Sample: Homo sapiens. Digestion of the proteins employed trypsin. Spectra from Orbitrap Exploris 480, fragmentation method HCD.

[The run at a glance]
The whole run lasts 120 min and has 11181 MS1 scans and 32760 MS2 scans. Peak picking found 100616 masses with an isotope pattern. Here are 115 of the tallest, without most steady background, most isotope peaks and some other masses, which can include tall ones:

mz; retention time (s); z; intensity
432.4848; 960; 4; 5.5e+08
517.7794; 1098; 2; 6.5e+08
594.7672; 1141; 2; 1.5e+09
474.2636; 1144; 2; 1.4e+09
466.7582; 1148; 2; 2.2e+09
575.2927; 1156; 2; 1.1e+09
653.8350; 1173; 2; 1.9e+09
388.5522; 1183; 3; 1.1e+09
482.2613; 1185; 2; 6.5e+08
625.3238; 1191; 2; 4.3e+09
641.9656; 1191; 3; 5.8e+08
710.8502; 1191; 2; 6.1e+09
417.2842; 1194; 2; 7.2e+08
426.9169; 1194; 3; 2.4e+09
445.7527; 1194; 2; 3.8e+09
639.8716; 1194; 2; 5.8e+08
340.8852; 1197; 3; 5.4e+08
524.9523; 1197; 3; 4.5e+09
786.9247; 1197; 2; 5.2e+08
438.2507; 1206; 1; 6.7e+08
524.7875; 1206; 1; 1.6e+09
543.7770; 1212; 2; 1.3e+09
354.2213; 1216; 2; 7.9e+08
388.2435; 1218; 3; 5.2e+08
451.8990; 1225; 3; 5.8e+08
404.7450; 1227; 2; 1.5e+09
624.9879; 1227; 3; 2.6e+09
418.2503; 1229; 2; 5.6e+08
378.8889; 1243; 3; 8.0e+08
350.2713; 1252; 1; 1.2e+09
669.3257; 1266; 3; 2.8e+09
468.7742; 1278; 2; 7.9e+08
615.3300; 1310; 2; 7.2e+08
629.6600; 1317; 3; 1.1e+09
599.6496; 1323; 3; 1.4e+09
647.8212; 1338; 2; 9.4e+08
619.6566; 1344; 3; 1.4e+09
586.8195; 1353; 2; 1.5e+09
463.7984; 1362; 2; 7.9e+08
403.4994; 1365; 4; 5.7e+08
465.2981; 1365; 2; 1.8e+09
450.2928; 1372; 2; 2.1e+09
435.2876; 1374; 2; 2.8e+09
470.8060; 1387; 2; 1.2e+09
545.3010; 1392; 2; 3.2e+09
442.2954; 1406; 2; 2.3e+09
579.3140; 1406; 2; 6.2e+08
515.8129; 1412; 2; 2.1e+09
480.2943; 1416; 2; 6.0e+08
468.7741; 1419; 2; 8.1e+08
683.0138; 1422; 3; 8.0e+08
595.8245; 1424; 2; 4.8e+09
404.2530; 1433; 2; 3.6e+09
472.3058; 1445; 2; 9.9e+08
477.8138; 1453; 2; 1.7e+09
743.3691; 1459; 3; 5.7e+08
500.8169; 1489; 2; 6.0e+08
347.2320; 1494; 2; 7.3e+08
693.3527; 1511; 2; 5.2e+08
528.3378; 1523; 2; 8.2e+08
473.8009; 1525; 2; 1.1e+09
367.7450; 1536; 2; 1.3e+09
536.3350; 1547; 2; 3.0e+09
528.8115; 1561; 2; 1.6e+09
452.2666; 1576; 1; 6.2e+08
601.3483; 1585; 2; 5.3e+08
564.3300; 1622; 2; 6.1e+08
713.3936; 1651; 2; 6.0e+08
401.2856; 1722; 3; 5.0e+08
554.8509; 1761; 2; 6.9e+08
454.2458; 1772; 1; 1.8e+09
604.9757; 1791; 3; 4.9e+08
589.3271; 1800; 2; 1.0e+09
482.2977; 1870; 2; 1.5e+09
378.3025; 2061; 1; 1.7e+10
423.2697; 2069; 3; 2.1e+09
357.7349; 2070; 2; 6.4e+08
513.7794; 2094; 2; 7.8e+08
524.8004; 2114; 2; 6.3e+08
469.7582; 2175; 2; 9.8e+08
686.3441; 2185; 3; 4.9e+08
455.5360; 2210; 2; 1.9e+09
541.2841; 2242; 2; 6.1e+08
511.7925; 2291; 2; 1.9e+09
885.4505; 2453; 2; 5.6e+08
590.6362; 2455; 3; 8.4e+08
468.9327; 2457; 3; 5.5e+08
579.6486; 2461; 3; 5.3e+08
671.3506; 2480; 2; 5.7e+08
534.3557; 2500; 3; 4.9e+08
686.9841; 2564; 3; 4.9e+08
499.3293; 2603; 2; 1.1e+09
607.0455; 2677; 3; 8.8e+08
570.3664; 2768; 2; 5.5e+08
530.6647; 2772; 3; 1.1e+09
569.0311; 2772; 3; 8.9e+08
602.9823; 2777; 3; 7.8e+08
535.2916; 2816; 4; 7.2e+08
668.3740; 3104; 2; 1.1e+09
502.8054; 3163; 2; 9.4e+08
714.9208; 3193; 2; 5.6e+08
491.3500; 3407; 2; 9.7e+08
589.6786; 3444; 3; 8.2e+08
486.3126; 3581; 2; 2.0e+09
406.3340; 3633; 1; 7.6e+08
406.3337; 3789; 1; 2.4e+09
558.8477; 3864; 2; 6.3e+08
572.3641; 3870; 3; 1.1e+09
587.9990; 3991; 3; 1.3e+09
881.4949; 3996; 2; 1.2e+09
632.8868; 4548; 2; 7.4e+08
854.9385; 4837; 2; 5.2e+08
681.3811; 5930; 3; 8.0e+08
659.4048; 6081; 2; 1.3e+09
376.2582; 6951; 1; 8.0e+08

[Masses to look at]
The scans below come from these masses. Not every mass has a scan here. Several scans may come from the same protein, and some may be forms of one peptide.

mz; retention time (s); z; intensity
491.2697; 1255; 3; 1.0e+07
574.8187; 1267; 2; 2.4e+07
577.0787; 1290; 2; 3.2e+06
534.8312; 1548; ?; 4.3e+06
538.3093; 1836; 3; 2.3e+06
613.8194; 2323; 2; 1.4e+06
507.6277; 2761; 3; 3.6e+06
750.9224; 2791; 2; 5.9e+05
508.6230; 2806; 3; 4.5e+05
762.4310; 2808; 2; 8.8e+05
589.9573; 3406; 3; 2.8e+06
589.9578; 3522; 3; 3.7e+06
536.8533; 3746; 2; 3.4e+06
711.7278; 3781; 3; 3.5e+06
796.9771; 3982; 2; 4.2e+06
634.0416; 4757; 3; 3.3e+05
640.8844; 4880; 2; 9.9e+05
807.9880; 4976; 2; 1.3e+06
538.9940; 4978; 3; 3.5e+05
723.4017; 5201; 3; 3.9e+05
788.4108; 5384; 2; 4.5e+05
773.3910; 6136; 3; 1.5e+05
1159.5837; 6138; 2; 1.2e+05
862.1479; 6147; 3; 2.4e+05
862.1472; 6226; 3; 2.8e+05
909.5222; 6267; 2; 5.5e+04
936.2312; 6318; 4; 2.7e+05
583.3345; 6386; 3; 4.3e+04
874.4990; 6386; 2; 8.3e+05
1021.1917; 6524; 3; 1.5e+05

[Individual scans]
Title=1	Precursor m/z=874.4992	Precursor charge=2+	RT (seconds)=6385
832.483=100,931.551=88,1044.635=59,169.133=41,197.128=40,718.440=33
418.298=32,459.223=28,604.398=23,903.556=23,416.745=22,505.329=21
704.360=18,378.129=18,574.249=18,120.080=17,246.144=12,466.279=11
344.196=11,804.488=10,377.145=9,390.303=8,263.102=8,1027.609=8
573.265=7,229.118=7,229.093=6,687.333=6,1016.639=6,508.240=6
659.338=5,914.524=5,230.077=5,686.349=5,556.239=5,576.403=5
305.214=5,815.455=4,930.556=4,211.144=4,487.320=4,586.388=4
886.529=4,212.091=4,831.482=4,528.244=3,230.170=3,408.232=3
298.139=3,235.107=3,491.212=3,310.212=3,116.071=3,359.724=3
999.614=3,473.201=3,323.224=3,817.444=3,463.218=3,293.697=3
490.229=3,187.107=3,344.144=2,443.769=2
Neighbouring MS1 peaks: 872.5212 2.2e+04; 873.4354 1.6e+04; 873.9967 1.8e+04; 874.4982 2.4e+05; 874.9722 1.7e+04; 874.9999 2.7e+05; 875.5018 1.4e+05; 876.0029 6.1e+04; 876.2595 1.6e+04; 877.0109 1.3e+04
Likeliest peptide: (tmtpro)-ISVNNVLPVFDNL
Posterior probability: 0.99
Close rivals: none found
Source protein: Cathepsin D (CTSD, P07339)
Assigned peaks:
- y(2) +NL, 246.144
- y(4) +FD, 508.240
- y(6) +PV, 704.360
- y(7) +L, 817.444
- b(1) +(tmtpro)-I, 418.298
- b(2) +S, 505.329
- b(3) +V, 604.398
- b(4) +N, 718.440
- b(5) +N, 832.483
- b(6) +V, 931.551
- b(7) +L, 1044.635
- y(2)-NH3, 229.118
- y(3)-NH3, 344.144
- y(4)-H2O, 490.229
- y(4)-NH3, 491.212
- y(6)-H2O, 686.349
- y(6)-NH3, 687.333
- b(2)-H2O, 487.320
- b(3)-H2O, 586.388
- b(5)-NH3, 815.455
- b(6)-NH3, 914.524
- b(7)-NH3, 1027.609
- a(1), 390.303
- a(3), 576.403
- a(5), 804.488
- a(6), 903.556
- a(7), 1016.639
- int(PV-CO), 169.133
- int(SV), 187.107
- int(PV), 197.128
- int(LP), 211.144
- int(NN), 229.093
- int(DN), 230.077
- int(FD-CO), 235.107
- int(FD), 263.102
- int(VLP), 310.212
- int(PVF), 344.196
- int(FDN), 377.145
- int(PVFD), 459.223
- int(PVFDN), 573.265
- immonium F, 120.080
- tag ion, 305.214

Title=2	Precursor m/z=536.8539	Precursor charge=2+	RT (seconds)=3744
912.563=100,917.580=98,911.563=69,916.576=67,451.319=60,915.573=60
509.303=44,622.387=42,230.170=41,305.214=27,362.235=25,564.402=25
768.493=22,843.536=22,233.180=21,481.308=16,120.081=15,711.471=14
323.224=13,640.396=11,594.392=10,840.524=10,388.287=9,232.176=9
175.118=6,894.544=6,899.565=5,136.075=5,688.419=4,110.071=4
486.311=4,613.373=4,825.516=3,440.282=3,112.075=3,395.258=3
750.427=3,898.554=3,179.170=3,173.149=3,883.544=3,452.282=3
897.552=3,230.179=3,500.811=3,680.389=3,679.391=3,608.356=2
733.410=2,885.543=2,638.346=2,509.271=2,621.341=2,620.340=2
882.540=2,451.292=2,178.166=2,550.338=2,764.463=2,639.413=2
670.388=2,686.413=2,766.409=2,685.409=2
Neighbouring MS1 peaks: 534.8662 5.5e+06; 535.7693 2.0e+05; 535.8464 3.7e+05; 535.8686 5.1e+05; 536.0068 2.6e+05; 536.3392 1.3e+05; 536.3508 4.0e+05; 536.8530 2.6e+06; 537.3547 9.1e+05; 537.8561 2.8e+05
Likeliest peptide: no reliable match

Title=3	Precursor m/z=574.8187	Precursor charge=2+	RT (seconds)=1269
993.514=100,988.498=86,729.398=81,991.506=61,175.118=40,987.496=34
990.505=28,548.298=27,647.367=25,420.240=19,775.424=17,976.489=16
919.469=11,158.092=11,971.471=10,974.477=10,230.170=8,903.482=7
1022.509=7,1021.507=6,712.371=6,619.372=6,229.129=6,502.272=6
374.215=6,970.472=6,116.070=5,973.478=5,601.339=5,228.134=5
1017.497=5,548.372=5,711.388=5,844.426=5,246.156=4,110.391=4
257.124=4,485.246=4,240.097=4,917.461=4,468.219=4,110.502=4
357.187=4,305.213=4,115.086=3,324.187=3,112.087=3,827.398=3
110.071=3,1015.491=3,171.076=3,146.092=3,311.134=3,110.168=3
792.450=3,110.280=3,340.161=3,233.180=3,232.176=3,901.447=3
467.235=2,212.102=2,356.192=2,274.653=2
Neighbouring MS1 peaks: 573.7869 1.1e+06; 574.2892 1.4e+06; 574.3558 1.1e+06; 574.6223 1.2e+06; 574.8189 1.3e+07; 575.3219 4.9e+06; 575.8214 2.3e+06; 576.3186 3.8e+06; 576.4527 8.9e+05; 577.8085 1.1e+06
Likeliest peptide: (tmtpro)-DQVQQAR
Posterior probability: 0.99
Close rivals: none found
Source protein: Perilipin-3 (PLIN3, O60664)
Assigned peaks:
- y(1) +R, 175.118
- y(2) +A, 246.156
- y(3) +Q, 374.215
- y(4) +Q, 502.272
- y(5) +V, 601.339
- y(6) +Q, 729.398
- b(1) +(tmtpro)-D, 420.240
- b(2) +Q, 548.298
- b(3) +V, 647.367
- b(4) +Q, 775.424
- b(5) +Q, 903.482
- y(1)-NH3, 158.092
- y(2)-NH3, 229.129
- y(3)-NH3, 357.187
- y(4)-NH3, 485.246
- y(6)-NH3, 712.371
- a(3), 619.372
- int(QVQ), 356.192
- immonium R-NH3, 112.087
- tag ion, 305.213

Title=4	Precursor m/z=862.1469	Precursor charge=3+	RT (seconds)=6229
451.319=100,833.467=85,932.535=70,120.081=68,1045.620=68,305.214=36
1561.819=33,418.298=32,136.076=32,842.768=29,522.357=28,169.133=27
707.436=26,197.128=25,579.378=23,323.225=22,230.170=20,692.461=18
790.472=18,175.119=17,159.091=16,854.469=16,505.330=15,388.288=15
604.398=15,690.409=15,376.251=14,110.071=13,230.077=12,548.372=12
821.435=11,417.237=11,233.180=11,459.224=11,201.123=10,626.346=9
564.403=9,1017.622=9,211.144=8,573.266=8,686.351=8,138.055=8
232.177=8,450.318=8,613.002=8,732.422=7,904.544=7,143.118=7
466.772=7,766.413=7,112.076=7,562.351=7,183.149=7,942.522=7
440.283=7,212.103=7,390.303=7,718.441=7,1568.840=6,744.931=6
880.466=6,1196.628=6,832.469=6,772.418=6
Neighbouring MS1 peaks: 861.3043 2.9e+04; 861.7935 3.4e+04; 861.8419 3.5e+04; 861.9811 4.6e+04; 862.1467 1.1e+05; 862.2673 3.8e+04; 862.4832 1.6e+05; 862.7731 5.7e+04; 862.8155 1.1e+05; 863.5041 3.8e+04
Relative to scan 1, the neutral mass is about 836.44 Da heavier. Shared peaks include that scan's b(1), b(2), b(3) and b(4).
Likeliest peptide: (tmtpro)-ISVNN(deam)VLPVFDNLM(ox)QQK(tmtpro)
Posterior probability: 0.98
Close rivals: none found
Source protein: Cathepsin D (CTSD, P07339)
Assigned peaks:
- y(1) +K(tmtpro), 451.319
- y(2) +Q, 579.378
- y(3) +Q, 707.436
- y(4) +M(ox), 854.469
- y(7) +DNL, 1196.628
- b(1) +(tmtpro)-I, 418.298
- b(2) +S, 505.330
- b(3) +V, 604.398
- b(4) +N, 718.441
- b(5) +N(deam), 833.467
- b(6) +V, 932.535
- b(7) +L, 1045.620
- y(2)-NH3, 562.351
- y(3)-NH3, 690.409
- y(4)-CH4SO, 790.472
- a(1), 390.303
- a(6), 904.544
- a(7), 1017.622
- int(PV-CO), 169.133
- int(LP-CO), 183.149
- int(PV), 197.128
- int(LP), 211.144
- int(NN(deam)), 230.077
- int(PVFD), 459.224
- int(PVFDN), 573.266
- int(PVFDNL), 686.351
- immonium F, 120.081
- tag ion, 305.214

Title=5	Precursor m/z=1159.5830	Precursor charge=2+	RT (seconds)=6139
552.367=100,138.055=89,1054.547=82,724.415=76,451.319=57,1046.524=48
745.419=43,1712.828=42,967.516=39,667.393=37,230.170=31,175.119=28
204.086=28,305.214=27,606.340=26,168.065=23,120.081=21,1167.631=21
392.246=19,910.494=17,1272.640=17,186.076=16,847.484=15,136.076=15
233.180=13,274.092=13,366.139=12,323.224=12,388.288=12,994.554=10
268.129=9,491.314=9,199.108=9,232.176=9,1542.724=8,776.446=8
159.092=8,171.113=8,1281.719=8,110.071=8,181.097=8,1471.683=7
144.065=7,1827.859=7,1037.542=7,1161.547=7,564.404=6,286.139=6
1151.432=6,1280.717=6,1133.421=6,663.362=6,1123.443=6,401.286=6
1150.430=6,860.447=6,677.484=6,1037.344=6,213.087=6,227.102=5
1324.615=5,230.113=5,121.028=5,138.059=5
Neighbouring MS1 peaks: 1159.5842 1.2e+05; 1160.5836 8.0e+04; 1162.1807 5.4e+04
Likeliest peptide: (tmtpro)-SVN(deam)GLAFYDWDNTELIR
Posterior probability: 0.99
Close rivals: none found
Source protein: Coatomer subunit beta' (COPB2, P35606)
Assigned peaks:
- y(1) +R, 175.119
- y(3) +LI, 401.286
- y(6) +NTE, 745.419
- y(7) +D, 860.447
- y(8) +W, 1046.524
- y(9) +D, 1161.547
- y(10) +Y, 1324.615
- y(11) +F, 1471.683
- y(12) +A, 1542.724
- y(14) +GL, 1712.828
- y(15) +N(deam), 1827.859
- b(1) +(tmtpro)-S, 392.246
- b(2) +V, 491.314
- b(3) +N(deam), 606.340
- b(4) +G, 663.362
- b(5) +L, 776.446
- b(6) +A, 847.484
- b(7) +F, 994.554
- b(9) +YD, 1272.640
- int(N(deam)GL), 286.139
- immonium F, 120.081
- immonium Y, 136.076
- immonium W, 159.092
- tag ion, 305.214

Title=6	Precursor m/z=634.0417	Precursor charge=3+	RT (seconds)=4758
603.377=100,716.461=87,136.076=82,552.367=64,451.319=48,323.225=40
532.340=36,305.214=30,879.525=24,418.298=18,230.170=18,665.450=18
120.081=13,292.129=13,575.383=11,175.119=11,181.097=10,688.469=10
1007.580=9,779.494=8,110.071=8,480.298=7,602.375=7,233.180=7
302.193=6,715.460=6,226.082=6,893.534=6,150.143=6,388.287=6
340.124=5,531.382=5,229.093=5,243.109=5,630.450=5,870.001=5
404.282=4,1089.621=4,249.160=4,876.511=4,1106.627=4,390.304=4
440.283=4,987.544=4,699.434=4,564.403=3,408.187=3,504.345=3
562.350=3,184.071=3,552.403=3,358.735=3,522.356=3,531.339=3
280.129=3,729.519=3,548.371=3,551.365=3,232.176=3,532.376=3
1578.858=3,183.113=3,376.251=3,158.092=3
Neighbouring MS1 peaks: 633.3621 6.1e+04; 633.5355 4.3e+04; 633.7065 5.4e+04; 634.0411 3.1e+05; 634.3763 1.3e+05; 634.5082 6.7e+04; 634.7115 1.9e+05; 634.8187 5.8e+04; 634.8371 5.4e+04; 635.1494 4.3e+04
Likeliest peptide: (tmtpro)-LNAIYQNNLTK(tmtpro)
Posterior probability: 0.99
Close rivals: none found
Source protein: Glutathione reductase, mitochondrial (GSR, P00390)
Assigned peaks:
- y(1) +K(tmtpro), 451.319
- y(2) +T, 552.367
- y(3) +L, 665.450
- y(4) +N, 779.494
- y(5) +N, 893.534
- b(1) +(tmtpro)-L, 418.298
- b(2) +N, 532.340
- b(3) +A, 603.377
- b(4) +I, 716.461
- b(5) +Y, 879.525
- b(6) +Q, 1007.580
- y(5)-NH3, 876.511
- b(4)-NH3, 699.434
- a(1), 390.304
- a(2), 504.345
- a(3), 575.383
- a(4), 688.469
- int(NN), 229.093
- int(QN), 243.109
- int(YQ), 292.129
- immonium Y, 136.076
- tag ion, 305.214

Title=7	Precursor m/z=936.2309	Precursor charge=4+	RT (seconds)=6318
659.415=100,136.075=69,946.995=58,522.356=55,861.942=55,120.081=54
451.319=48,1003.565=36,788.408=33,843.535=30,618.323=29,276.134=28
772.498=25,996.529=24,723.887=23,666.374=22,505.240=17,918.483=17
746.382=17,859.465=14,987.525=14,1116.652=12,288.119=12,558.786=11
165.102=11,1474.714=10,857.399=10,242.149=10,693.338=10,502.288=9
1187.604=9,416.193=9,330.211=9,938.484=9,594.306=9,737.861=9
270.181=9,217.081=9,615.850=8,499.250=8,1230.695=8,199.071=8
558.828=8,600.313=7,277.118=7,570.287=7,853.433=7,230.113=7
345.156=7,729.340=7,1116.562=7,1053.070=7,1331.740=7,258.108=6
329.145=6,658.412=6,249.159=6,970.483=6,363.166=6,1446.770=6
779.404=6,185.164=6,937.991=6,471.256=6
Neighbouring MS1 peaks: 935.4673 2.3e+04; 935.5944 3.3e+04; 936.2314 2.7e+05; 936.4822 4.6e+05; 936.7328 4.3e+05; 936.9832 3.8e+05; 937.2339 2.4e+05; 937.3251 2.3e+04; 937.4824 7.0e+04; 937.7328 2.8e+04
Likeliest peptide: FQSAAIGALQEASEAYLVGLFEDTNLC(cam)AIHAK(tmtpro)
Posterior probability: 0.99
Close rivals: none found
Source protein: Histone H3.3 (H3-3A, P84243)
Assigned peaks:
- y(1) +K(tmtpro), 451.319
- y(2) +A, 522.356
- y(3) +H, 659.415
- y(3)++, 330.211
- y(4) +I, 772.498
- y(5) +A, 843.535
- y(6) +C(cam), 1003.565
- y(6)++, 502.288
- y(7) +L, 1116.652
- y(7)++, 558.828
- y(8) +N, 1230.695
- y(8)++, 615.850
- y(9) +T, 1331.740
- y(9)++, 666.374
- y(10) +D, 1446.770
- y(10)++, 723.887
- y(11)++ +E, 788.408
- y(12)++ +F, 861.942
- y(13)++ +L, 918.483
- y(14)++ +G, 946.995
- y(15)++ +V, 996.529
- y(16)++ +L, 1053.070
- b(2) +FQ, 276.134
- b(3) +S, 363.166
- b(5) +AA, 505.240
- b(6) +I, 618.323
- b(8) +GA, 746.382
- b(9) +L, 859.465
- b(10) +Q, 987.525
- b(11) +E, 1116.562
- b(12) +A, 1187.604
- b(15) +SEA, 1474.714
- y(11)-H2O++, 779.404
- y(12)-NH3++, 853.433
- y(14)-H2O++, 937.991
- y(14)-NH3++, 938.484
- b(3)-H2O, 345.156
- b(4)-H2O, 416.193
- b(6)-H2O, 600.313
- int(SE-H2O), 199.071
- int(SE), 217.081
- int(SAA), 230.113
- int(LQ), 242.149
- int(QE), 258.108
- int(LVG), 270.181
- int(FE), 277.118
- int(EAS), 288.119
- int(QEA), 329.145
- immonium F, 120.081
- immonium Y, 136.075

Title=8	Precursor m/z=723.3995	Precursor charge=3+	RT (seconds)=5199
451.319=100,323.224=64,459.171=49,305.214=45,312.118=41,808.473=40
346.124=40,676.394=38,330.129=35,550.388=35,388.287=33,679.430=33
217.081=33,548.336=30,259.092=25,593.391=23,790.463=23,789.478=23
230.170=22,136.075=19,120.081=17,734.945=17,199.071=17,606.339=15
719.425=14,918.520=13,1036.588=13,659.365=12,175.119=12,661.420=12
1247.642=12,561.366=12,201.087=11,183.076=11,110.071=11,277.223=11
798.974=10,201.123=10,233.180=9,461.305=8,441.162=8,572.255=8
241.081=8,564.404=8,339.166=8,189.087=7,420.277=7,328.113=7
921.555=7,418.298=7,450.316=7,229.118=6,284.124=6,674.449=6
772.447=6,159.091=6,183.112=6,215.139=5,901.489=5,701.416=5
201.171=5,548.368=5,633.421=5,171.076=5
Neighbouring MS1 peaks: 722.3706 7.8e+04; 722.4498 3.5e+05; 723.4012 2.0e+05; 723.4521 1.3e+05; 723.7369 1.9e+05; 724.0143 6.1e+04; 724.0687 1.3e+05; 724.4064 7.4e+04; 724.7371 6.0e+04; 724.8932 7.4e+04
Likeliest peptide: (ac)-ASEELQK(tmtpro)DLEEVK(tmtpro)
Posterior probability: 0.99
Close rivals: none found
Source protein: Calcyclin-binding protein (CACYBP, Q9HB71)
Assigned peaks:
- y(1) +K(tmtpro), 451.319
- y(2) +V, 550.388
- y(3) +E, 679.430
- y(4) +E, 808.473
- y(5) +L, 921.555
- y(6) +D, 1036.588
- y(7)++ +K(tmtpro), 734.945
- y(8)++ +Q, 798.974
- b(2) +(ac)-AS, 201.087
- b(3) +E, 330.129
- b(4) +E, 459.171
- b(5) +L, 572.255
- b(8) +QK(tmtpro)D, 1247.642
- y(3)-H2O, 661.420
- y(4)-H2O, 790.463
- b(2)-H2O, 183.076
- b(3)-H2O, 312.118
- b(4)-H2O, 441.162
- int(SE-CO), 189.087
- int(SE-H2O), 199.071
- int(DL-CO), 201.123
- int(SE), 217.081
- int(DL), 229.118
- int(EE-H2O), 241.081
- int(EE), 259.092
- int(SEE-H2O), 328.113
- int(SEE), 346.124
- int(K(tmtpro)D), 548.336
- int(QK(tmtpro)), 561.366
- int(LQK(tmtpro)), 674.449
- int(QK(tmtpro)D), 676.394
- int(LQK(tmtpro)D), 789.478
- tag ion, 305.214

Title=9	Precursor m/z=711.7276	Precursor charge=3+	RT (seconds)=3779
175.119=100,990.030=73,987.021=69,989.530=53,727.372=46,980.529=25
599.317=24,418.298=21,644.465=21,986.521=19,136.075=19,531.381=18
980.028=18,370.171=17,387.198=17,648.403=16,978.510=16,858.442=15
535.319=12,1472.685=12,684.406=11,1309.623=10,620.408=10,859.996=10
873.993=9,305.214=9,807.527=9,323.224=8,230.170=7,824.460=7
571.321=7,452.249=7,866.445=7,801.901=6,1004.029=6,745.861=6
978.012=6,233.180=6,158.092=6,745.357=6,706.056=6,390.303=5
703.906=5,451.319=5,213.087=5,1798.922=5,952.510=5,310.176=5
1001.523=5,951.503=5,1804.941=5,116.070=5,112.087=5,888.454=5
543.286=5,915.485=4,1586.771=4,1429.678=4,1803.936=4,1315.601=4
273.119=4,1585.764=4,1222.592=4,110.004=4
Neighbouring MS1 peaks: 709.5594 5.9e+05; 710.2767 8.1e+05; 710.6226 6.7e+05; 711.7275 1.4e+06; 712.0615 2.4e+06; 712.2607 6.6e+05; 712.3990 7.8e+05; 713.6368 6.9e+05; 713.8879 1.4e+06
Likeliest peptide: (tmtpro)-LLIYSNNQRPSGVPDR
Posterior probability: 0.99
Close rivals: none found
Source protein: Immunoglobulin lambda variable 1-44 (IGLV1-44, P01699) (or a close relative)
Assigned peaks:
- y(1) +R, 175.119
- y(3) +PD, 387.198
- y(5) +GV, 543.286
- y(7) +PS, 727.372
- y(13)++, 745.357
- y(14)++ +I, 801.901
- y(15)++ +L, 858.442
- b(1) +(tmtpro)-L, 418.298
- b(2) +L, 531.381
- b(3) +I, 644.465
- b(4) +Y, 807.527
- b(9)++, 703.906
- b(12)++ +PSG, 824.460
- b(13)++ +V, 873.993
- b(15)++ +PD, 980.028
- y(1)-NH3, 158.092
- y(2)-NH3, 273.119
- y(3)-NH3, 370.171
- y(8)-NH3, 866.445
- y(11)-NH3, 1222.592
- y(12)-NH3, 1309.623
- y(13)-NH3, 1472.685
- y(14)-NH3, 1585.764
- a(1), 390.303
- parent-NH3+++, 706.056
- int(PD), 213.087
- immonium R-NH3, 112.087
- immonium Y, 136.075
- tag ion, 305.214
- y(13)++ iso1, 745.861
- b(15)++ iso1, 980.529
- y(14)-NH3 iso1, 1586.771

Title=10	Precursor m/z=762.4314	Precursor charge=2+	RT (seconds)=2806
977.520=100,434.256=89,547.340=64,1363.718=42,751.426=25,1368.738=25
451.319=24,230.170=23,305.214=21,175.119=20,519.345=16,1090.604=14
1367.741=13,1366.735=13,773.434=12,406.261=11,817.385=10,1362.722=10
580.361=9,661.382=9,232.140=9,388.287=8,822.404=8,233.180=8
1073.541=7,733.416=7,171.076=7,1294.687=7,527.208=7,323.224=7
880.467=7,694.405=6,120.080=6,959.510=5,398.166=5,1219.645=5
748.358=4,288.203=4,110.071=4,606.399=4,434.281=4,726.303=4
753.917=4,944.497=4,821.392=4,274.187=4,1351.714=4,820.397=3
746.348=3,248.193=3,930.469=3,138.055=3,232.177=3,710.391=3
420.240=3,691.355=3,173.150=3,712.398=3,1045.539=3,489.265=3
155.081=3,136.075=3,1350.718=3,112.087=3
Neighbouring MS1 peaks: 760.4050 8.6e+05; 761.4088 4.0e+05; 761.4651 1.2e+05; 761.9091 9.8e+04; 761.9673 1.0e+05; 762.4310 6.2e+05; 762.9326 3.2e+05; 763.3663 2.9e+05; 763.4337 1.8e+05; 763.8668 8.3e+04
Likeliest peptide: (tmtpro)-EIPEGNEK(tmtpro)
Posterior probability: 0.99
Close rivals: none found
Source protein: Cathepsin K (CTSK, P43235)
Assigned peaks:
- y(1) +K(tmtpro), 451.319
- y(2) +E, 580.361
- y(3) +N, 694.405
- y(4) +G, 751.426
- y(5) +E, 880.467
- y(6) +P, 977.520
- y(6)++, 489.265
- y(7) +I, 1090.604
- b(1) +(tmtpro)-E, 434.256
- b(2) +I, 547.340
- b(4) +PE, 773.434
- b(6) +GN, 944.497
- b(7) +E, 1073.541
- y(4)-H2O, 733.416
- y(6)-H2O, 959.510
- a(1), 406.261
- a(2), 519.345
- parent-NH3++, 753.917
- int(PEGN), 398.166
- int(PEGNE), 527.208
- tag ion, 305.214

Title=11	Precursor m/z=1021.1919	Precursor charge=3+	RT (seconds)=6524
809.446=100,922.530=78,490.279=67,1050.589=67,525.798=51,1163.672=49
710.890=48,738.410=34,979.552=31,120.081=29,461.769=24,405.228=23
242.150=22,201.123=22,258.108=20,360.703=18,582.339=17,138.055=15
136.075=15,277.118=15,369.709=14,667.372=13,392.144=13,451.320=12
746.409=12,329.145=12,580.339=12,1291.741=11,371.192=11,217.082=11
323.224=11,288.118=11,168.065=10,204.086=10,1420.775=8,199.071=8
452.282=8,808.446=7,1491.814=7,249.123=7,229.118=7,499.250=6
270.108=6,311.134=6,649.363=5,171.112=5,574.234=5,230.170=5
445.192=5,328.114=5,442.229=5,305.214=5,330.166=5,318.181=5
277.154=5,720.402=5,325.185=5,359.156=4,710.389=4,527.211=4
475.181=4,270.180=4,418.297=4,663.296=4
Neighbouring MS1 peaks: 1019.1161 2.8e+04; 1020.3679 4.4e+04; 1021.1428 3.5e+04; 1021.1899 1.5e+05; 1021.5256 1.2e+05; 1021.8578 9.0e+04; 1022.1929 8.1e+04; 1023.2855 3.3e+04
Likeliest peptide: (tmtpro)-FQSAAIGALQEASEAYLVGLFEDTNL
Posterior probability: 0.90
Close rivals: none found
Source protein: Histone H3.3 (H3-3A, P84243)
Assigned peaks:
- b(1) +(tmtpro)-F, 452.282
- b(2) +Q, 580.339
- b(3) +S, 667.372
- b(4) +A, 738.410
- b(5) +A, 809.446
- b(6) +I, 922.530
- b(7) +G, 979.552
- b(8) +A, 1050.589
- b(9) +L, 1163.672
- b(10) +Q, 1291.741
- b(11) +E, 1420.775
- b(12) +A, 1491.814
- y(2)-NH3, 229.118
- y(3)-NH3, 330.166
- y(4)-NH3, 445.192
- y(5)-NH3, 574.234
- b(3)-H2O, 649.363
- b(4)-H2O, 720.402
- int(IG), 171.112
- int(SE-H2O), 199.071
- int(SE), 217.082
- int(LQ), 242.150
- int(FE-CO), 249.123
- int(QE), 258.108
- int(EAS-H2O), 270.108
- int(LVG), 270.180
- int(FE), 277.118
- int(YL), 277.154
- int(EAS), 288.118
- int(QEA-H2O), 311.134
- int(GLF), 318.181
- int(QEA), 329.145
- int(ASEA), 359.156
- int(LQE), 371.192
- int(FED), 392.144
- int(ALQE), 442.229
- immonium F, 120.081
- immonium Y, 136.075
- tag ion, 305.214

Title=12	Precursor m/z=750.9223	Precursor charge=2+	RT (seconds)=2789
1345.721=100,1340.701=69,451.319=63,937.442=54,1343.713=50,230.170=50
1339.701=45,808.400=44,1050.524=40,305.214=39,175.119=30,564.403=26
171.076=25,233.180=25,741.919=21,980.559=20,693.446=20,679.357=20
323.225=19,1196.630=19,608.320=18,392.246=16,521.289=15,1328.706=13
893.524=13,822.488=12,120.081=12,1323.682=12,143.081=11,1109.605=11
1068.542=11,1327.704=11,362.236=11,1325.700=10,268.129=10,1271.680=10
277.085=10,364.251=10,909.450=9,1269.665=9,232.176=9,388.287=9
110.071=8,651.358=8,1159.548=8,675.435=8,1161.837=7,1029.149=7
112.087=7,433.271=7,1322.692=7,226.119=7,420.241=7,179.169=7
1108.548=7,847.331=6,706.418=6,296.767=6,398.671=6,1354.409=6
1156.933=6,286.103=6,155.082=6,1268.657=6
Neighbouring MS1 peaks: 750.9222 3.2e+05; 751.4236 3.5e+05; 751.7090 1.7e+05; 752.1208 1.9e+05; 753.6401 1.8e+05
Likeliest peptide: (tmtpro)-SESAEELK(tmtpro)
Posterior probability: 0.99
Close rivals: none found
Source protein: Apolipoprotein L2 (APOL2, Q9BQE5)
Assigned peaks:
- y(1) +K(tmtpro), 451.319
- y(2) +L, 564.403
- y(3) +E, 693.446
- y(4) +E, 822.488
- y(5) +A, 893.524
- y(6) +S, 980.559
- y(7) +E, 1109.605
- b(1) +(tmtpro)-S, 392.246
- b(2) +E, 521.289
- b(3) +S, 608.320
- b(4) +A, 679.357
- b(5) +E, 808.400
- b(6) +E, 937.442
- b(7) +L, 1050.524
- y(3)-H2O, 675.435
- a(1), 364.251
- a(4), 651.358
- a(6), 909.450
- parent-H2O++, 741.919
- tag ion, 305.214

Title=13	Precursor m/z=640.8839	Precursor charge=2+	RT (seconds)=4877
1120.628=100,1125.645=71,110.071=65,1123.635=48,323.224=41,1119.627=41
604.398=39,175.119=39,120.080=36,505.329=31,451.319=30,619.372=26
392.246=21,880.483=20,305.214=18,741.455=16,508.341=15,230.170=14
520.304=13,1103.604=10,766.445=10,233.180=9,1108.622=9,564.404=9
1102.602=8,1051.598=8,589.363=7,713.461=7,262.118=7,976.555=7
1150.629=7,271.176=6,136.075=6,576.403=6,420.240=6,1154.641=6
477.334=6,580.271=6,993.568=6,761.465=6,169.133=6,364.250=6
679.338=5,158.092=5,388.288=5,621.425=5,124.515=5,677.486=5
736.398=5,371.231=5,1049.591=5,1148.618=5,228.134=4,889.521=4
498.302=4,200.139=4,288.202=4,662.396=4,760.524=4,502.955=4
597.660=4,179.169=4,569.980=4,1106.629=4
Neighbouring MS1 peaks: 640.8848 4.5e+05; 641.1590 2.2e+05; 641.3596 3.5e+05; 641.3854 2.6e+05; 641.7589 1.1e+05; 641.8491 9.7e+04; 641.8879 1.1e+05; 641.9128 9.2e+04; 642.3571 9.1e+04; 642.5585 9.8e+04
Likeliest peptide: (tmtpro)-SQVFNILR
Posterior probability: 0.99
Close rivals: none found
Source protein: Adenosine deaminase 2 (ADA2, Q9NZK5)
Assigned peaks:
- y(1) +R, 175.119
- y(2) +L, 288.202
- y(5) +FNI, 662.396
- y(6) +V, 761.465
- y(7) +Q, 889.521
- b(1) +(tmtpro)-S, 392.246
- b(2) +Q, 520.304
- b(3) +V, 619.372
- b(4) +F, 766.445
- b(5) +N, 880.483
- b(6) +I, 993.568
- y(1)-NH3, 158.092
- y(2)-NH3, 271.176
- y(4)-NH3, 498.302
- a(1), 364.250
- immonium F, 120.080
- tag ion, 305.214

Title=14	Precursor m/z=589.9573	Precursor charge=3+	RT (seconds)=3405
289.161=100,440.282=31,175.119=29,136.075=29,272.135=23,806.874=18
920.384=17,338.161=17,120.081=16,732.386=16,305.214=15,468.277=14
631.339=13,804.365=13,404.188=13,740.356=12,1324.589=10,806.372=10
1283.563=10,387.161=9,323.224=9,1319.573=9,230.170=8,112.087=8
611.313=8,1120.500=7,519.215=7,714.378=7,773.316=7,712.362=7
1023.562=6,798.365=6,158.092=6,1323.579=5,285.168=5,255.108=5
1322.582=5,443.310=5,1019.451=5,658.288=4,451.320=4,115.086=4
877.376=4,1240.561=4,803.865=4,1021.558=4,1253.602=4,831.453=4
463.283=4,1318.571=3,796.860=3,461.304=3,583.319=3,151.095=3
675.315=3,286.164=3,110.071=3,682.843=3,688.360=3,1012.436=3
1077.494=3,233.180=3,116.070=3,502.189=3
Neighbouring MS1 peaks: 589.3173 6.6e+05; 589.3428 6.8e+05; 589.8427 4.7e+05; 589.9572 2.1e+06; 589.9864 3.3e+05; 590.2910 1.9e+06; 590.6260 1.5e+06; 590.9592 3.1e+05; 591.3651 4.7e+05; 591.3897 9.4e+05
Likeliest peptide: (tmtpro)-YYTVFDRDN(deam)NR
Posterior probability: 0.99
Close rivals: none found
Source protein: Cathepsin D (CTSD, P07339)
Assigned peaks:
- y(1) +R, 175.119
- y(2) +N, 289.161
- y(3) +N(deam), 404.188
- y(4) +D, 519.215
- y(5) +R, 675.315
- y(5)++, 338.161
- b(1) +(tmtpro)-Y, 468.277
- b(2) +Y, 631.339
- b(3) +T, 732.386
- b(4) +V, 831.453
- b(8)++, 682.843
- b(9)++ +N(deam), 740.356
- y(1)-NH3, 158.092
- y(2)-NH3, 272.135
- y(3)-NH3, 387.161
- y(4)-NH3, 502.189
- y(5)-NH3, 658.288
- y(6)-NH3, 773.316
- y(7)-NH3, 920.384
- y(8)-NH3, 1019.451
- y(9)-NH3, 1120.500
- y(10)-NH3, 1283.563
- b(3)-H2O, 714.378
- a(1), 440.282
- immonium R-NH3, 112.087
- immonium F, 120.081
- immonium Y, 136.075
- tag ion, 305.214

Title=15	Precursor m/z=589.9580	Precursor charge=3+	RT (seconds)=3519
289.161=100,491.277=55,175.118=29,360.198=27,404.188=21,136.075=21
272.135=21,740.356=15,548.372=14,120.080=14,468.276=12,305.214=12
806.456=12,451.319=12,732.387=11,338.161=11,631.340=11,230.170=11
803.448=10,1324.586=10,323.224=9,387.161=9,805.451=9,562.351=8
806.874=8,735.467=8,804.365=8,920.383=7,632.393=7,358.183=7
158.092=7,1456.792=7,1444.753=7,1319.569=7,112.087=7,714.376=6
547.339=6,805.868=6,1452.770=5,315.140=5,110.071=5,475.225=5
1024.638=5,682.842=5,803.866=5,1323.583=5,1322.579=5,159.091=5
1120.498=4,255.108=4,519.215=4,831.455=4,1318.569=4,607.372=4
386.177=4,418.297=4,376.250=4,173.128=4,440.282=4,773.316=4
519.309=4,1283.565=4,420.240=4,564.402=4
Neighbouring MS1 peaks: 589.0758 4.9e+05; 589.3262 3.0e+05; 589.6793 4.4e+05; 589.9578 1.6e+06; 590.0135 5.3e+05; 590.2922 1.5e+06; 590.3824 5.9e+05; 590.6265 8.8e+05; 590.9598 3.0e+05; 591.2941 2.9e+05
The same precursor as scan 14, but 2 min later. Recurring here: that scan's b(4), b(8)++, b(9)++, y(1), y(2), y(3), y(4) and y(5)++.
Likeliest peptide: (tmtpro)-YYTVFDRDN(deam)NR
Posterior probability: 0.99
Close rivals: none found
Source protein: Cathepsin D (CTSD, P07339)
Assigned peaks:
- y(1) +R, 175.118
- y(2) +N, 289.161
- y(3) +N(deam), 404.188
- y(4) +D, 519.215
- y(5)++ +R, 338.161
- b(1) +(tmtpro)-Y, 468.276
- b(2) +Y, 631.340
- b(3) +T, 732.387
- b(4) +V, 831.455
- b(8)++, 682.842
- b(9)++ +N(deam), 740.356
- y(1)-NH3, 158.092
- y(2)-NH3, 272.135
- y(3)-H2O, 386.177
- y(3)-NH3, 387.161
- y(6)-NH3, 773.316
- y(7)-NH3, 920.383
- y(9)-NH3, 1120.498
- y(10)-NH3, 1283.565
- b(3)-H2O, 714.376
- a(1), 440.282
- immonium R-NH3, 112.087
- immonium F, 120.080
- immonium Y, 136.075
- tag ion, 305.214

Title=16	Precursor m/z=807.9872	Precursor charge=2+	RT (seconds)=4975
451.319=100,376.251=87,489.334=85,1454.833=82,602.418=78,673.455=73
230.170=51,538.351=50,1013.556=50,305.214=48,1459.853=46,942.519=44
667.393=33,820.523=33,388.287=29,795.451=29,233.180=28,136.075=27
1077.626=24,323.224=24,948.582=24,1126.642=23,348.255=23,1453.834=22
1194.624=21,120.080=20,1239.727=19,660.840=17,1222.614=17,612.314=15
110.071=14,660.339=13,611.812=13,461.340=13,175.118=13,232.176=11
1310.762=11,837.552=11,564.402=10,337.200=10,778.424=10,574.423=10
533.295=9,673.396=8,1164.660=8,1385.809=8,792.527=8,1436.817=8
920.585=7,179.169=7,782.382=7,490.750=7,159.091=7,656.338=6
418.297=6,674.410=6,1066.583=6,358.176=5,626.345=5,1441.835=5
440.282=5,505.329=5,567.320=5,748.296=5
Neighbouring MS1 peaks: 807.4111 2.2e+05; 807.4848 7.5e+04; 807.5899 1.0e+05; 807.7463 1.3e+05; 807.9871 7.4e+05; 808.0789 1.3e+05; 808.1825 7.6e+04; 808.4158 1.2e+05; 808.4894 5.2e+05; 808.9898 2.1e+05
Likeliest peptide: (tmtpro)-ALLAFQESK(tmtpro)
Posterior probability: 0.99
Close rivals: none found
Source protein: C4b-binding protein beta chain (C4BPB, P20851)
Assigned peaks:
- y(1) +K(tmtpro), 451.319
- y(2) +S, 538.351
- y(3) +E, 667.393
- y(4) +Q, 795.451
- y(5) +F, 942.519
- y(6) +A, 1013.556
- y(7) +L, 1126.642
- y(8) +L, 1239.727
- b(1) +(tmtpro)-A, 376.251
- b(2) +L, 489.334
- b(3) +L, 602.418
- b(4) +A, 673.455
- b(5) +F, 820.523
- b(6) +Q, 948.582
- b(7) +E, 1077.626
- b(8) +S, 1164.660
- y(4)-NH3, 778.424
- a(1), 348.255
- a(2), 461.340
- a(3), 574.423
- a(5), 792.527
- a(6), 920.585
- immonium F, 120.080
- tag ion, 305.214

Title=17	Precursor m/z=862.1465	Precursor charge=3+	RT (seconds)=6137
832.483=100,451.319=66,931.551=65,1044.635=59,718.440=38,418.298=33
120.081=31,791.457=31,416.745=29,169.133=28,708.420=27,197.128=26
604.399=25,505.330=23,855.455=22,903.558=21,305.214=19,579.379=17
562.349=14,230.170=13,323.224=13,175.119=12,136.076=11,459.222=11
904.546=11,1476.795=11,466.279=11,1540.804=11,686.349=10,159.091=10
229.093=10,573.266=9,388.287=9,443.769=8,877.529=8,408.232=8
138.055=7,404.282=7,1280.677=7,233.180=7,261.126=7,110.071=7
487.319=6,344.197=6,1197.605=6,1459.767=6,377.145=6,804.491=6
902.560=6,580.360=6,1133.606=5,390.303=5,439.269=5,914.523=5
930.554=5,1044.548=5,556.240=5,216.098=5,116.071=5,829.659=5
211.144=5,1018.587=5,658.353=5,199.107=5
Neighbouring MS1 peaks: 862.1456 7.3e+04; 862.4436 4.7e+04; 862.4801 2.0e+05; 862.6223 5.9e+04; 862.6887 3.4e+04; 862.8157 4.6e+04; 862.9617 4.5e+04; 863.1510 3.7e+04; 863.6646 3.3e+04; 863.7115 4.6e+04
Same precursor as scan 4, but 2 min earlier. A modification may sit on another residue here, which would move the fragments between the two sites. Recurring here: that scan's b(1), b(2), b(3), b(4), y(1) and y(2).
Likeliest peptide: (tmtpro)-ISVNNVLPVFDNLM(ox)Q(deam)QK(tmtpro)
Posterior probability: 0.90
Close rivals: (tmtpro)-ISVNNVLPVFDNLM(ox)QQ(deam)K(tmtpro) (confidence 0.10)
The peaks do not settle the modification site.
Source protein: Cathepsin D (CTSD, P07339)
Assigned peaks, taking the likeliest candidate:
- y(1) +K(tmtpro), 451.319
- y(2) +Q, 579.379
- y(3) +Q(deam), 708.420
- y(4) +M(ox), 855.455
- y(7) +DNL, 1197.605
- y(10) +PVF, 1540.804
- b(1) +(tmtpro)-I, 418.298
- b(2) +S, 505.330
- b(3) +V, 604.399
- b(4) +N, 718.440
- b(5) +N, 832.483
- b(6) +V, 931.551
- b(7) +L, 1044.635
- y(2)-NH3, 562.349
- y(4)-CH4SO, 791.457
- y(5)-CH4SO, 904.546
- y(6)-CH4SO, 1018.587
- y(7)-CH4SO, 1133.606
- y(8)-CH4SO, 1280.677
- y(10)-CH4SO, 1476.795
- b(2)-H2O, 487.319
- b(6)-NH3, 914.523
- a(1), 390.303
- a(5), 804.491
- a(6), 903.558
- int(PV-CO), 169.133
- int(PV), 197.128
- int(LP), 211.144
- int(NN), 229.093
- int(LM(ox)), 261.126
- int(PVF), 344.197
- int(FDN), 377.145
- int(PVFD), 459.222
- int(PVFDN), 573.266
- int(PVFDNL), 686.349
- immonium F, 120.081
- tag ion, 305.214

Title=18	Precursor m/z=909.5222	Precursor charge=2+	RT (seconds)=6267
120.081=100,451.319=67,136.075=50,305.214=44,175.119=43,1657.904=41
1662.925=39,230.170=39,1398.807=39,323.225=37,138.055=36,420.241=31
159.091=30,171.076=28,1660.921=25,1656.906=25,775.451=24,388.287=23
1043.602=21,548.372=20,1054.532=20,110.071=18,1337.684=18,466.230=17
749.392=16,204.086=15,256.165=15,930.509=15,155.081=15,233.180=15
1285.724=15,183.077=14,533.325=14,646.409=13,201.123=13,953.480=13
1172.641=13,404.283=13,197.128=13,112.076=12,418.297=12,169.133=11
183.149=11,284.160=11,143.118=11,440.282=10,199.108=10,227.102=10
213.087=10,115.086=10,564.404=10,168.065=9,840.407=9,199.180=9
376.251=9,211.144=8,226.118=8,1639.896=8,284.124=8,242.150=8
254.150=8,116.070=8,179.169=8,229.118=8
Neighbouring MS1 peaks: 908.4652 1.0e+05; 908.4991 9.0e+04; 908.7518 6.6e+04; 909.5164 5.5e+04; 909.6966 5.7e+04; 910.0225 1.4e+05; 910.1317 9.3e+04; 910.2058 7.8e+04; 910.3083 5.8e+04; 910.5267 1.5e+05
Likeliest peptide: (tmtpro)-DILEIGAQWSILR
Posterior probability: 0.99
Close rivals: none found
Source protein: 26S proteasome non-ATPase regulatory subunit 8 (PSMD8, P48556)
Assigned peaks:
- y(1) +R, 175.119
- y(8), 930.509
- y(9) +I, 1043.602
- y(10) +E, 1172.641
- y(11) +L, 1285.724
- y(12) +I, 1398.807
- b(1) +(tmtpro)-D, 420.241
- b(2) +I, 533.325
- b(3) +L, 646.409
- b(4) +E, 775.451
- int(IGA), 242.150
- immonium W, 159.091
- tag ion, 305.214

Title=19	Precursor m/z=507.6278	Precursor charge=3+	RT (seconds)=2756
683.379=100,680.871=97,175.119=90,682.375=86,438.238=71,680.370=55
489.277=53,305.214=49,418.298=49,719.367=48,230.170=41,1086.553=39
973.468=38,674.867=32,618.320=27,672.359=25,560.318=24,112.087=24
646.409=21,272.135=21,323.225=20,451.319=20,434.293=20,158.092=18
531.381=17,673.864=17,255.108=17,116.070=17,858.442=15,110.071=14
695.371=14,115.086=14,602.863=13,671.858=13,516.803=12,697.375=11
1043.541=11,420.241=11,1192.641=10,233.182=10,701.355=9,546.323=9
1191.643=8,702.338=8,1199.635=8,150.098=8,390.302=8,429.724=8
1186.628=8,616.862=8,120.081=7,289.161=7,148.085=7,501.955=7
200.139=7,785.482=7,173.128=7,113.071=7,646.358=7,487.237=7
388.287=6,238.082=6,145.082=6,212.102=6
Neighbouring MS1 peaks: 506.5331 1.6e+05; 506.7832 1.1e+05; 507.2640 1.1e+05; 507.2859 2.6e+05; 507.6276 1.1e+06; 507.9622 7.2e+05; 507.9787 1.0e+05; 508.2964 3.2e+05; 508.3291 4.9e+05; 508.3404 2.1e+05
Likeliest peptide: (tmtpro)-LIDRTESLNR
Posterior probability: 0.99
Close rivals: none found
Source protein: Lymphocyte-specific protein 1 (LSP1, P33241)
Assigned peaks:
- y(1) +R, 175.119
- y(2) +N, 289.161
- y(4) +SL, 489.277
- y(5) +E, 618.320
- y(6) +T, 719.367
- y(7)++ +R, 438.238
- b(1) +(tmtpro)-L, 418.298
- b(2) +I, 531.381
- b(3) +D, 646.409
- b(6)++ +RTE, 516.803
- b(7)++ +S, 560.318
- b(8)++ +L, 616.862
- y(1)-NH3, 158.092
- y(2)-NH3, 272.135
- y(6)-H2O, 701.355
- y(6)-NH3, 702.338
- y(7)-NH3, 858.442
- y(7)-NH3++, 429.724
- y(8)-NH3, 973.468
- y(8)-NH3++, 487.237
- y(9)-NH3, 1086.553
- b(4)-NH3, 785.482
- a(1), 390.302
- parent-NH3+++, 501.955
- immonium R-NH3, 112.087
- tag ion, 305.214

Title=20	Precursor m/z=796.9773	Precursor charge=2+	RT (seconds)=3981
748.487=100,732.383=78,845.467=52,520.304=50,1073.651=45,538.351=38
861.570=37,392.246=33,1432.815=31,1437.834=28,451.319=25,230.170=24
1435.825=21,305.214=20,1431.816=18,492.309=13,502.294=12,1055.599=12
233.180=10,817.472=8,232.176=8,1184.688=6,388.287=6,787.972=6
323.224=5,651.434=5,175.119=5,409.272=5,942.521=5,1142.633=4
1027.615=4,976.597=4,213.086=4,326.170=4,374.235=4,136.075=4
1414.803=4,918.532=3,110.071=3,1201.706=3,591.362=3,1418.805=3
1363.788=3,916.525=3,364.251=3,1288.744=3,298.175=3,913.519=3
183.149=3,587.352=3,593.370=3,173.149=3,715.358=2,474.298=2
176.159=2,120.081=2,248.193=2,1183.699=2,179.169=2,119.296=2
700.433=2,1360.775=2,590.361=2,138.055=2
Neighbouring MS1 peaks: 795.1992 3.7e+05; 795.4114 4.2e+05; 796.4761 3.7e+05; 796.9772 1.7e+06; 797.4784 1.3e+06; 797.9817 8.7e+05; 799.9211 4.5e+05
Likeliest peptide: (tmtpro)-SQPDLPISK(tmtpro)
Posterior probability: 0.99
Close rivals: none found
Source protein: Lymphocyte-specific protein 1 (LSP1, P33241)
Assigned peaks:
- y(1) +K(tmtpro), 451.319
- y(2) +S, 538.351
- y(3) +I, 651.434
- y(4) +P, 748.487
- y(5) +L, 861.570
- y(6) +D, 976.597
- y(7) +P, 1073.651
- y(8) +Q, 1201.706
- b(1) +(tmtpro)-S, 392.246
- b(2) +Q, 520.304
- b(4) +PD, 732.383
- b(5) +L, 845.467
- b(6) +P, 942.521
- b(7) +I, 1055.599
- b(8) +S, 1142.633
- y(8)-H2O, 1183.699
- y(8)-NH3, 1184.688
- b(2)-H2O, 502.294
- b(4)-NH3, 715.358
- a(1), 364.251
- a(2), 492.309
- a(5), 817.472
- a(7), 1027.615
- parent-H2O++, 787.972
- int(PD), 213.086
- int(PIS), 298.175
- int(PDL), 326.170
- tag ion, 305.214

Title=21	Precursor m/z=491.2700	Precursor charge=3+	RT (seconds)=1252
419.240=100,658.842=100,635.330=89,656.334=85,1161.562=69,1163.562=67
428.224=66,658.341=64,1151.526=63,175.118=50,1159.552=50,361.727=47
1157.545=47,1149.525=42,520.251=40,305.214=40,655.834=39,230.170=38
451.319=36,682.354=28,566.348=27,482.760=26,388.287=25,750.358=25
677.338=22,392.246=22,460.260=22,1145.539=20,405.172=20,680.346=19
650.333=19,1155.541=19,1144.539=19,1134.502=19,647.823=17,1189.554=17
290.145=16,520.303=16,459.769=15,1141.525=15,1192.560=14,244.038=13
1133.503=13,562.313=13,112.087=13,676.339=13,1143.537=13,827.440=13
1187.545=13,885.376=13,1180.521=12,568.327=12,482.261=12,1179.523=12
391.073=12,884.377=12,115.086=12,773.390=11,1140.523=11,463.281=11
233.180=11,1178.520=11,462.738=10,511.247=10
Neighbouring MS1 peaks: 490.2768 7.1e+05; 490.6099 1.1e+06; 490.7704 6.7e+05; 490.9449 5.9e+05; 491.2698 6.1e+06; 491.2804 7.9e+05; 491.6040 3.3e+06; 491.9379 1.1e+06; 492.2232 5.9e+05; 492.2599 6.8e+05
Likeliest peptide: (tmtpro)-SQDDRDK(tmtpro)
Posterior probability: 0.99
Close rivals: none found
Source protein: Sodium/potassium-transporting ATPase subunit beta-3 (ATP1B3, P54709)
Assigned peaks:
- y(1) +K(tmtpro), 451.319
- y(2) +D, 566.348
- y(3)++ +R, 361.727
- y(4)++ +D, 419.240
- b(1) +(tmtpro)-S, 392.246
- b(2) +Q, 520.303
- b(3) +D, 635.330
- b(4) +D, 750.358
- b(6)++ +RD, 511.247
- immonium R-NH3, 112.087
- tag ion, 305.214

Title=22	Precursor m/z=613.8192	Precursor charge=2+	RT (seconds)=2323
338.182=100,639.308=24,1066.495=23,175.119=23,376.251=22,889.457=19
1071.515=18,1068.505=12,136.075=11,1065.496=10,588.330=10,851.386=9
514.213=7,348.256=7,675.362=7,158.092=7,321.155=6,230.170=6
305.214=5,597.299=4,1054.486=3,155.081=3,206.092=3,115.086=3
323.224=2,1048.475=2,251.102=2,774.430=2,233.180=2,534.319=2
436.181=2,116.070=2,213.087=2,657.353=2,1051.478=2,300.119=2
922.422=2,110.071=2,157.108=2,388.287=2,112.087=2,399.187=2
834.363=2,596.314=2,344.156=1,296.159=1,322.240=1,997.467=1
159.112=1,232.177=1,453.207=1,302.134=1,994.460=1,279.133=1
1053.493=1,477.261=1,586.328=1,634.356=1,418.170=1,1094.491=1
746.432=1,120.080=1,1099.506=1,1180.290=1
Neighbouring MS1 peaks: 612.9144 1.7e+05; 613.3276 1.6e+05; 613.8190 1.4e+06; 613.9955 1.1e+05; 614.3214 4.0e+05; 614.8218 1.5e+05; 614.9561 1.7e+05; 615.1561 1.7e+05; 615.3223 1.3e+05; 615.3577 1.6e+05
Likeliest peptide: (tmtpro)-APDSVDYR
Posterior probability: 0.99
Close rivals: none found
Source protein: Cathepsin K (CTSK, P43235)
Assigned peaks:
- y(1) +R, 175.119
- y(2) +Y, 338.182
- y(3) +D, 453.207
- y(5) +SV, 639.308
- y(7) +PD, 851.386
- b(1) +(tmtpro)-A, 376.251
- b(3) +PD, 588.330
- b(4) +S, 675.362
- b(5) +V, 774.430
- b(6) +D, 889.457
- y(1)-H2O, 157.108
- y(1)-NH3, 158.092
- y(2)-NH3, 321.155
- y(3)-NH3, 436.181
- y(7)-NH3, 834.363
- b(4)-H2O, 657.353
- a(1), 348.256
- a(5), 746.432
- int(PD), 213.087
- int(PDS), 300.119
- int(DSV), 302.134
- int(PDSV), 399.187
- int(PDSVD), 514.213
- immonium R-NH3, 112.087
- immonium Y, 136.075
- tag ion, 305.214

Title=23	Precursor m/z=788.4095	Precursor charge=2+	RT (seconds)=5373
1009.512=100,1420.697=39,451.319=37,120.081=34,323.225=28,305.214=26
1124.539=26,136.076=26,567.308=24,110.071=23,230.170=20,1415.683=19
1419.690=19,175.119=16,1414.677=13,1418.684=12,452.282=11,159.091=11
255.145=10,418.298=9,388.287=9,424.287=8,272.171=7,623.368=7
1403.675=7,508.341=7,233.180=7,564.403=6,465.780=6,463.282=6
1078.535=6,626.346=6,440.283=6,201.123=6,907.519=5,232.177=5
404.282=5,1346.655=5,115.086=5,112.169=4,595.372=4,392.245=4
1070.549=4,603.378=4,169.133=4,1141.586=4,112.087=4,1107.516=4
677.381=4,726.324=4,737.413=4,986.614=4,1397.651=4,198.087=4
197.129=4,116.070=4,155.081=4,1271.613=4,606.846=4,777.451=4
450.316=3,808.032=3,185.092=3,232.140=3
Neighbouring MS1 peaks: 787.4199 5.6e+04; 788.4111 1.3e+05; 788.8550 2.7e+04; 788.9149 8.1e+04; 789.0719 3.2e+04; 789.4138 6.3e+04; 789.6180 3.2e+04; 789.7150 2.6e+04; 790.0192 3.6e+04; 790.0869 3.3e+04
Likeliest peptide: (tmtpro)-FDGILGM(diox)AYPR
Posterior probability: 0.90
Close rivals: none found
Source protein: Cathepsin D (CTSD, P07339)
Assigned peaks:
- y(1) +R, 175.119
- y(2) +P, 272.171
- y(6), 726.324
- y(9) +GIL, 1009.512
- y(10) +D, 1124.539
- b(1) +(tmtpro)-F, 452.282
- b(2) +D, 567.308
- b(4) +GI, 737.413
- b(6) +LG, 907.519
- b(7) +M(diox), 1070.549
- b(8) +A, 1141.586
- y(2)-NH3, 255.145
- y(10)-NH3, 1107.516
- a(1), 424.287
- immonium R-NH3, 112.087
- immonium F, 120.081
- immonium Y, 136.076
- tag ion, 305.214

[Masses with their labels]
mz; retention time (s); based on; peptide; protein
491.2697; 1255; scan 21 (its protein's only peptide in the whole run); (tmtpro)-SQDDRDK(tmtpro); ATP1B3 (rests on one peptide)
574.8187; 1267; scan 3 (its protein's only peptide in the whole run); (tmtpro)-DQVQQAR; PLIN3 (rests on one peptide)
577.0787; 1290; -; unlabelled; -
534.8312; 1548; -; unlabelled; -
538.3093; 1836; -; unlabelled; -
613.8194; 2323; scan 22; (tmtpro)-APDSVDYR; CTSK
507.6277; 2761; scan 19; (tmtpro)-LIDRTESLNR; LSP1
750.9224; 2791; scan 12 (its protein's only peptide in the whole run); (tmtpro)-SESAEELK(tmtpro); APOL2 (rests on one peptide)
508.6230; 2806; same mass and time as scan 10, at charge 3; (tmtpro)-EIPEGNEK(tmtpro); CTSK
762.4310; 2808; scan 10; (tmtpro)-EIPEGNEK(tmtpro); CTSK
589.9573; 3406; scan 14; (tmtpro)-YYTVFDRDN(deam)NR; CTSD
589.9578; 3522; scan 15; (tmtpro)-YYTVFDRDN(deam)NR; CTSD
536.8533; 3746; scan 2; unlabelled; -
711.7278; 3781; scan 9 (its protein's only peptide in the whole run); (tmtpro)-LLIYSNNQRPSGVPDR; IGLV1-44 (or a close relative) (rests on one peptide)
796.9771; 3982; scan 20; (tmtpro)-SQPDLPISK(tmtpro); LSP1
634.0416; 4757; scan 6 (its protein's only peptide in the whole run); (tmtpro)-LNAIYQNNLTK(tmtpro); GSR (rests on one peptide)
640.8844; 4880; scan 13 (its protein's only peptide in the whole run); (tmtpro)-SQVFNILR; ADA2 (rests on one peptide)
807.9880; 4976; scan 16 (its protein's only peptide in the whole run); (tmtpro)-ALLAFQESK(tmtpro); C4BPB (rests on one peptide)
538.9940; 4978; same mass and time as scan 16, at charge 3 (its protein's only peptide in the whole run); (tmtpro)-ALLAFQESK(tmtpro); C4BPB (rests on one peptide)
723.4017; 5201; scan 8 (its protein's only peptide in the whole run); (ac)-ASEELQK(tmtpro)DLEEVK(tmtpro); CACYBP (rests on one peptide)
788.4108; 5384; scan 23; (tmtpro)-FDGILGM(diox)AYPR; CTSD
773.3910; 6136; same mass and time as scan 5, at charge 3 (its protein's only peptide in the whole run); (tmtpro)-SVN(deam)GLAFYDWDNTELIR; COPB2 (rests on one peptide)
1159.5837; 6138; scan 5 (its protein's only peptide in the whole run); (tmtpro)-SVN(deam)GLAFYDWDNTELIR; COPB2 (rests on one peptide)
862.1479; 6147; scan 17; (tmtpro)-ISVNNVLPVFDNLM(ox)Q(deam)QK(tmtpro) (site uncertain); CTSD
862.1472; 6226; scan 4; (tmtpro)-ISVNN(deam)VLPVFDNLM(ox)QQK(tmtpro); CTSD
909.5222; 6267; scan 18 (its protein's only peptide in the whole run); (tmtpro)-DILEIGAQWSILR; PSMD8 (rests on one peptide)
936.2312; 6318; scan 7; FQSAAIGALQEASEAYLVGLFEDTNLC(cam)AIHAK(tmtpro); H3-3A
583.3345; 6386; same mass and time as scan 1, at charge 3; (tmtpro)-ISVNNVLPVFDNL; CTSD
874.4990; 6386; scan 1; (tmtpro)-ISVNNVLPVFDNL; CTSD
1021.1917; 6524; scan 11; (tmtpro)-FQSAAIGALQEASEAYLVGLFEDTNL; H3-3A

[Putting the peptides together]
- Scans 1, 4, 14, 15, 17 and 23: 4 peptides of Cathepsin D (CTSD, P07339). These scans cover residues 195-222 and 393-403 of its 412 residues.
- Scans 7 and 11: 2 peptides of Histone H3.3 (H3-3A, P84243). These scans cover residues 85-116 of its 136 residues.
- Scans 10 and 22: 2 peptides of Cathepsin K (CTSK, P43235). These scans cover residues 115-122 and 226-233 of its 329 residues.
- Scans 19 and 20: 2 peptides of Lymphocyte-specific protein 1 (LSP1, P33241). These scans cover residues 198-207 and 218-226 of its 339 residues.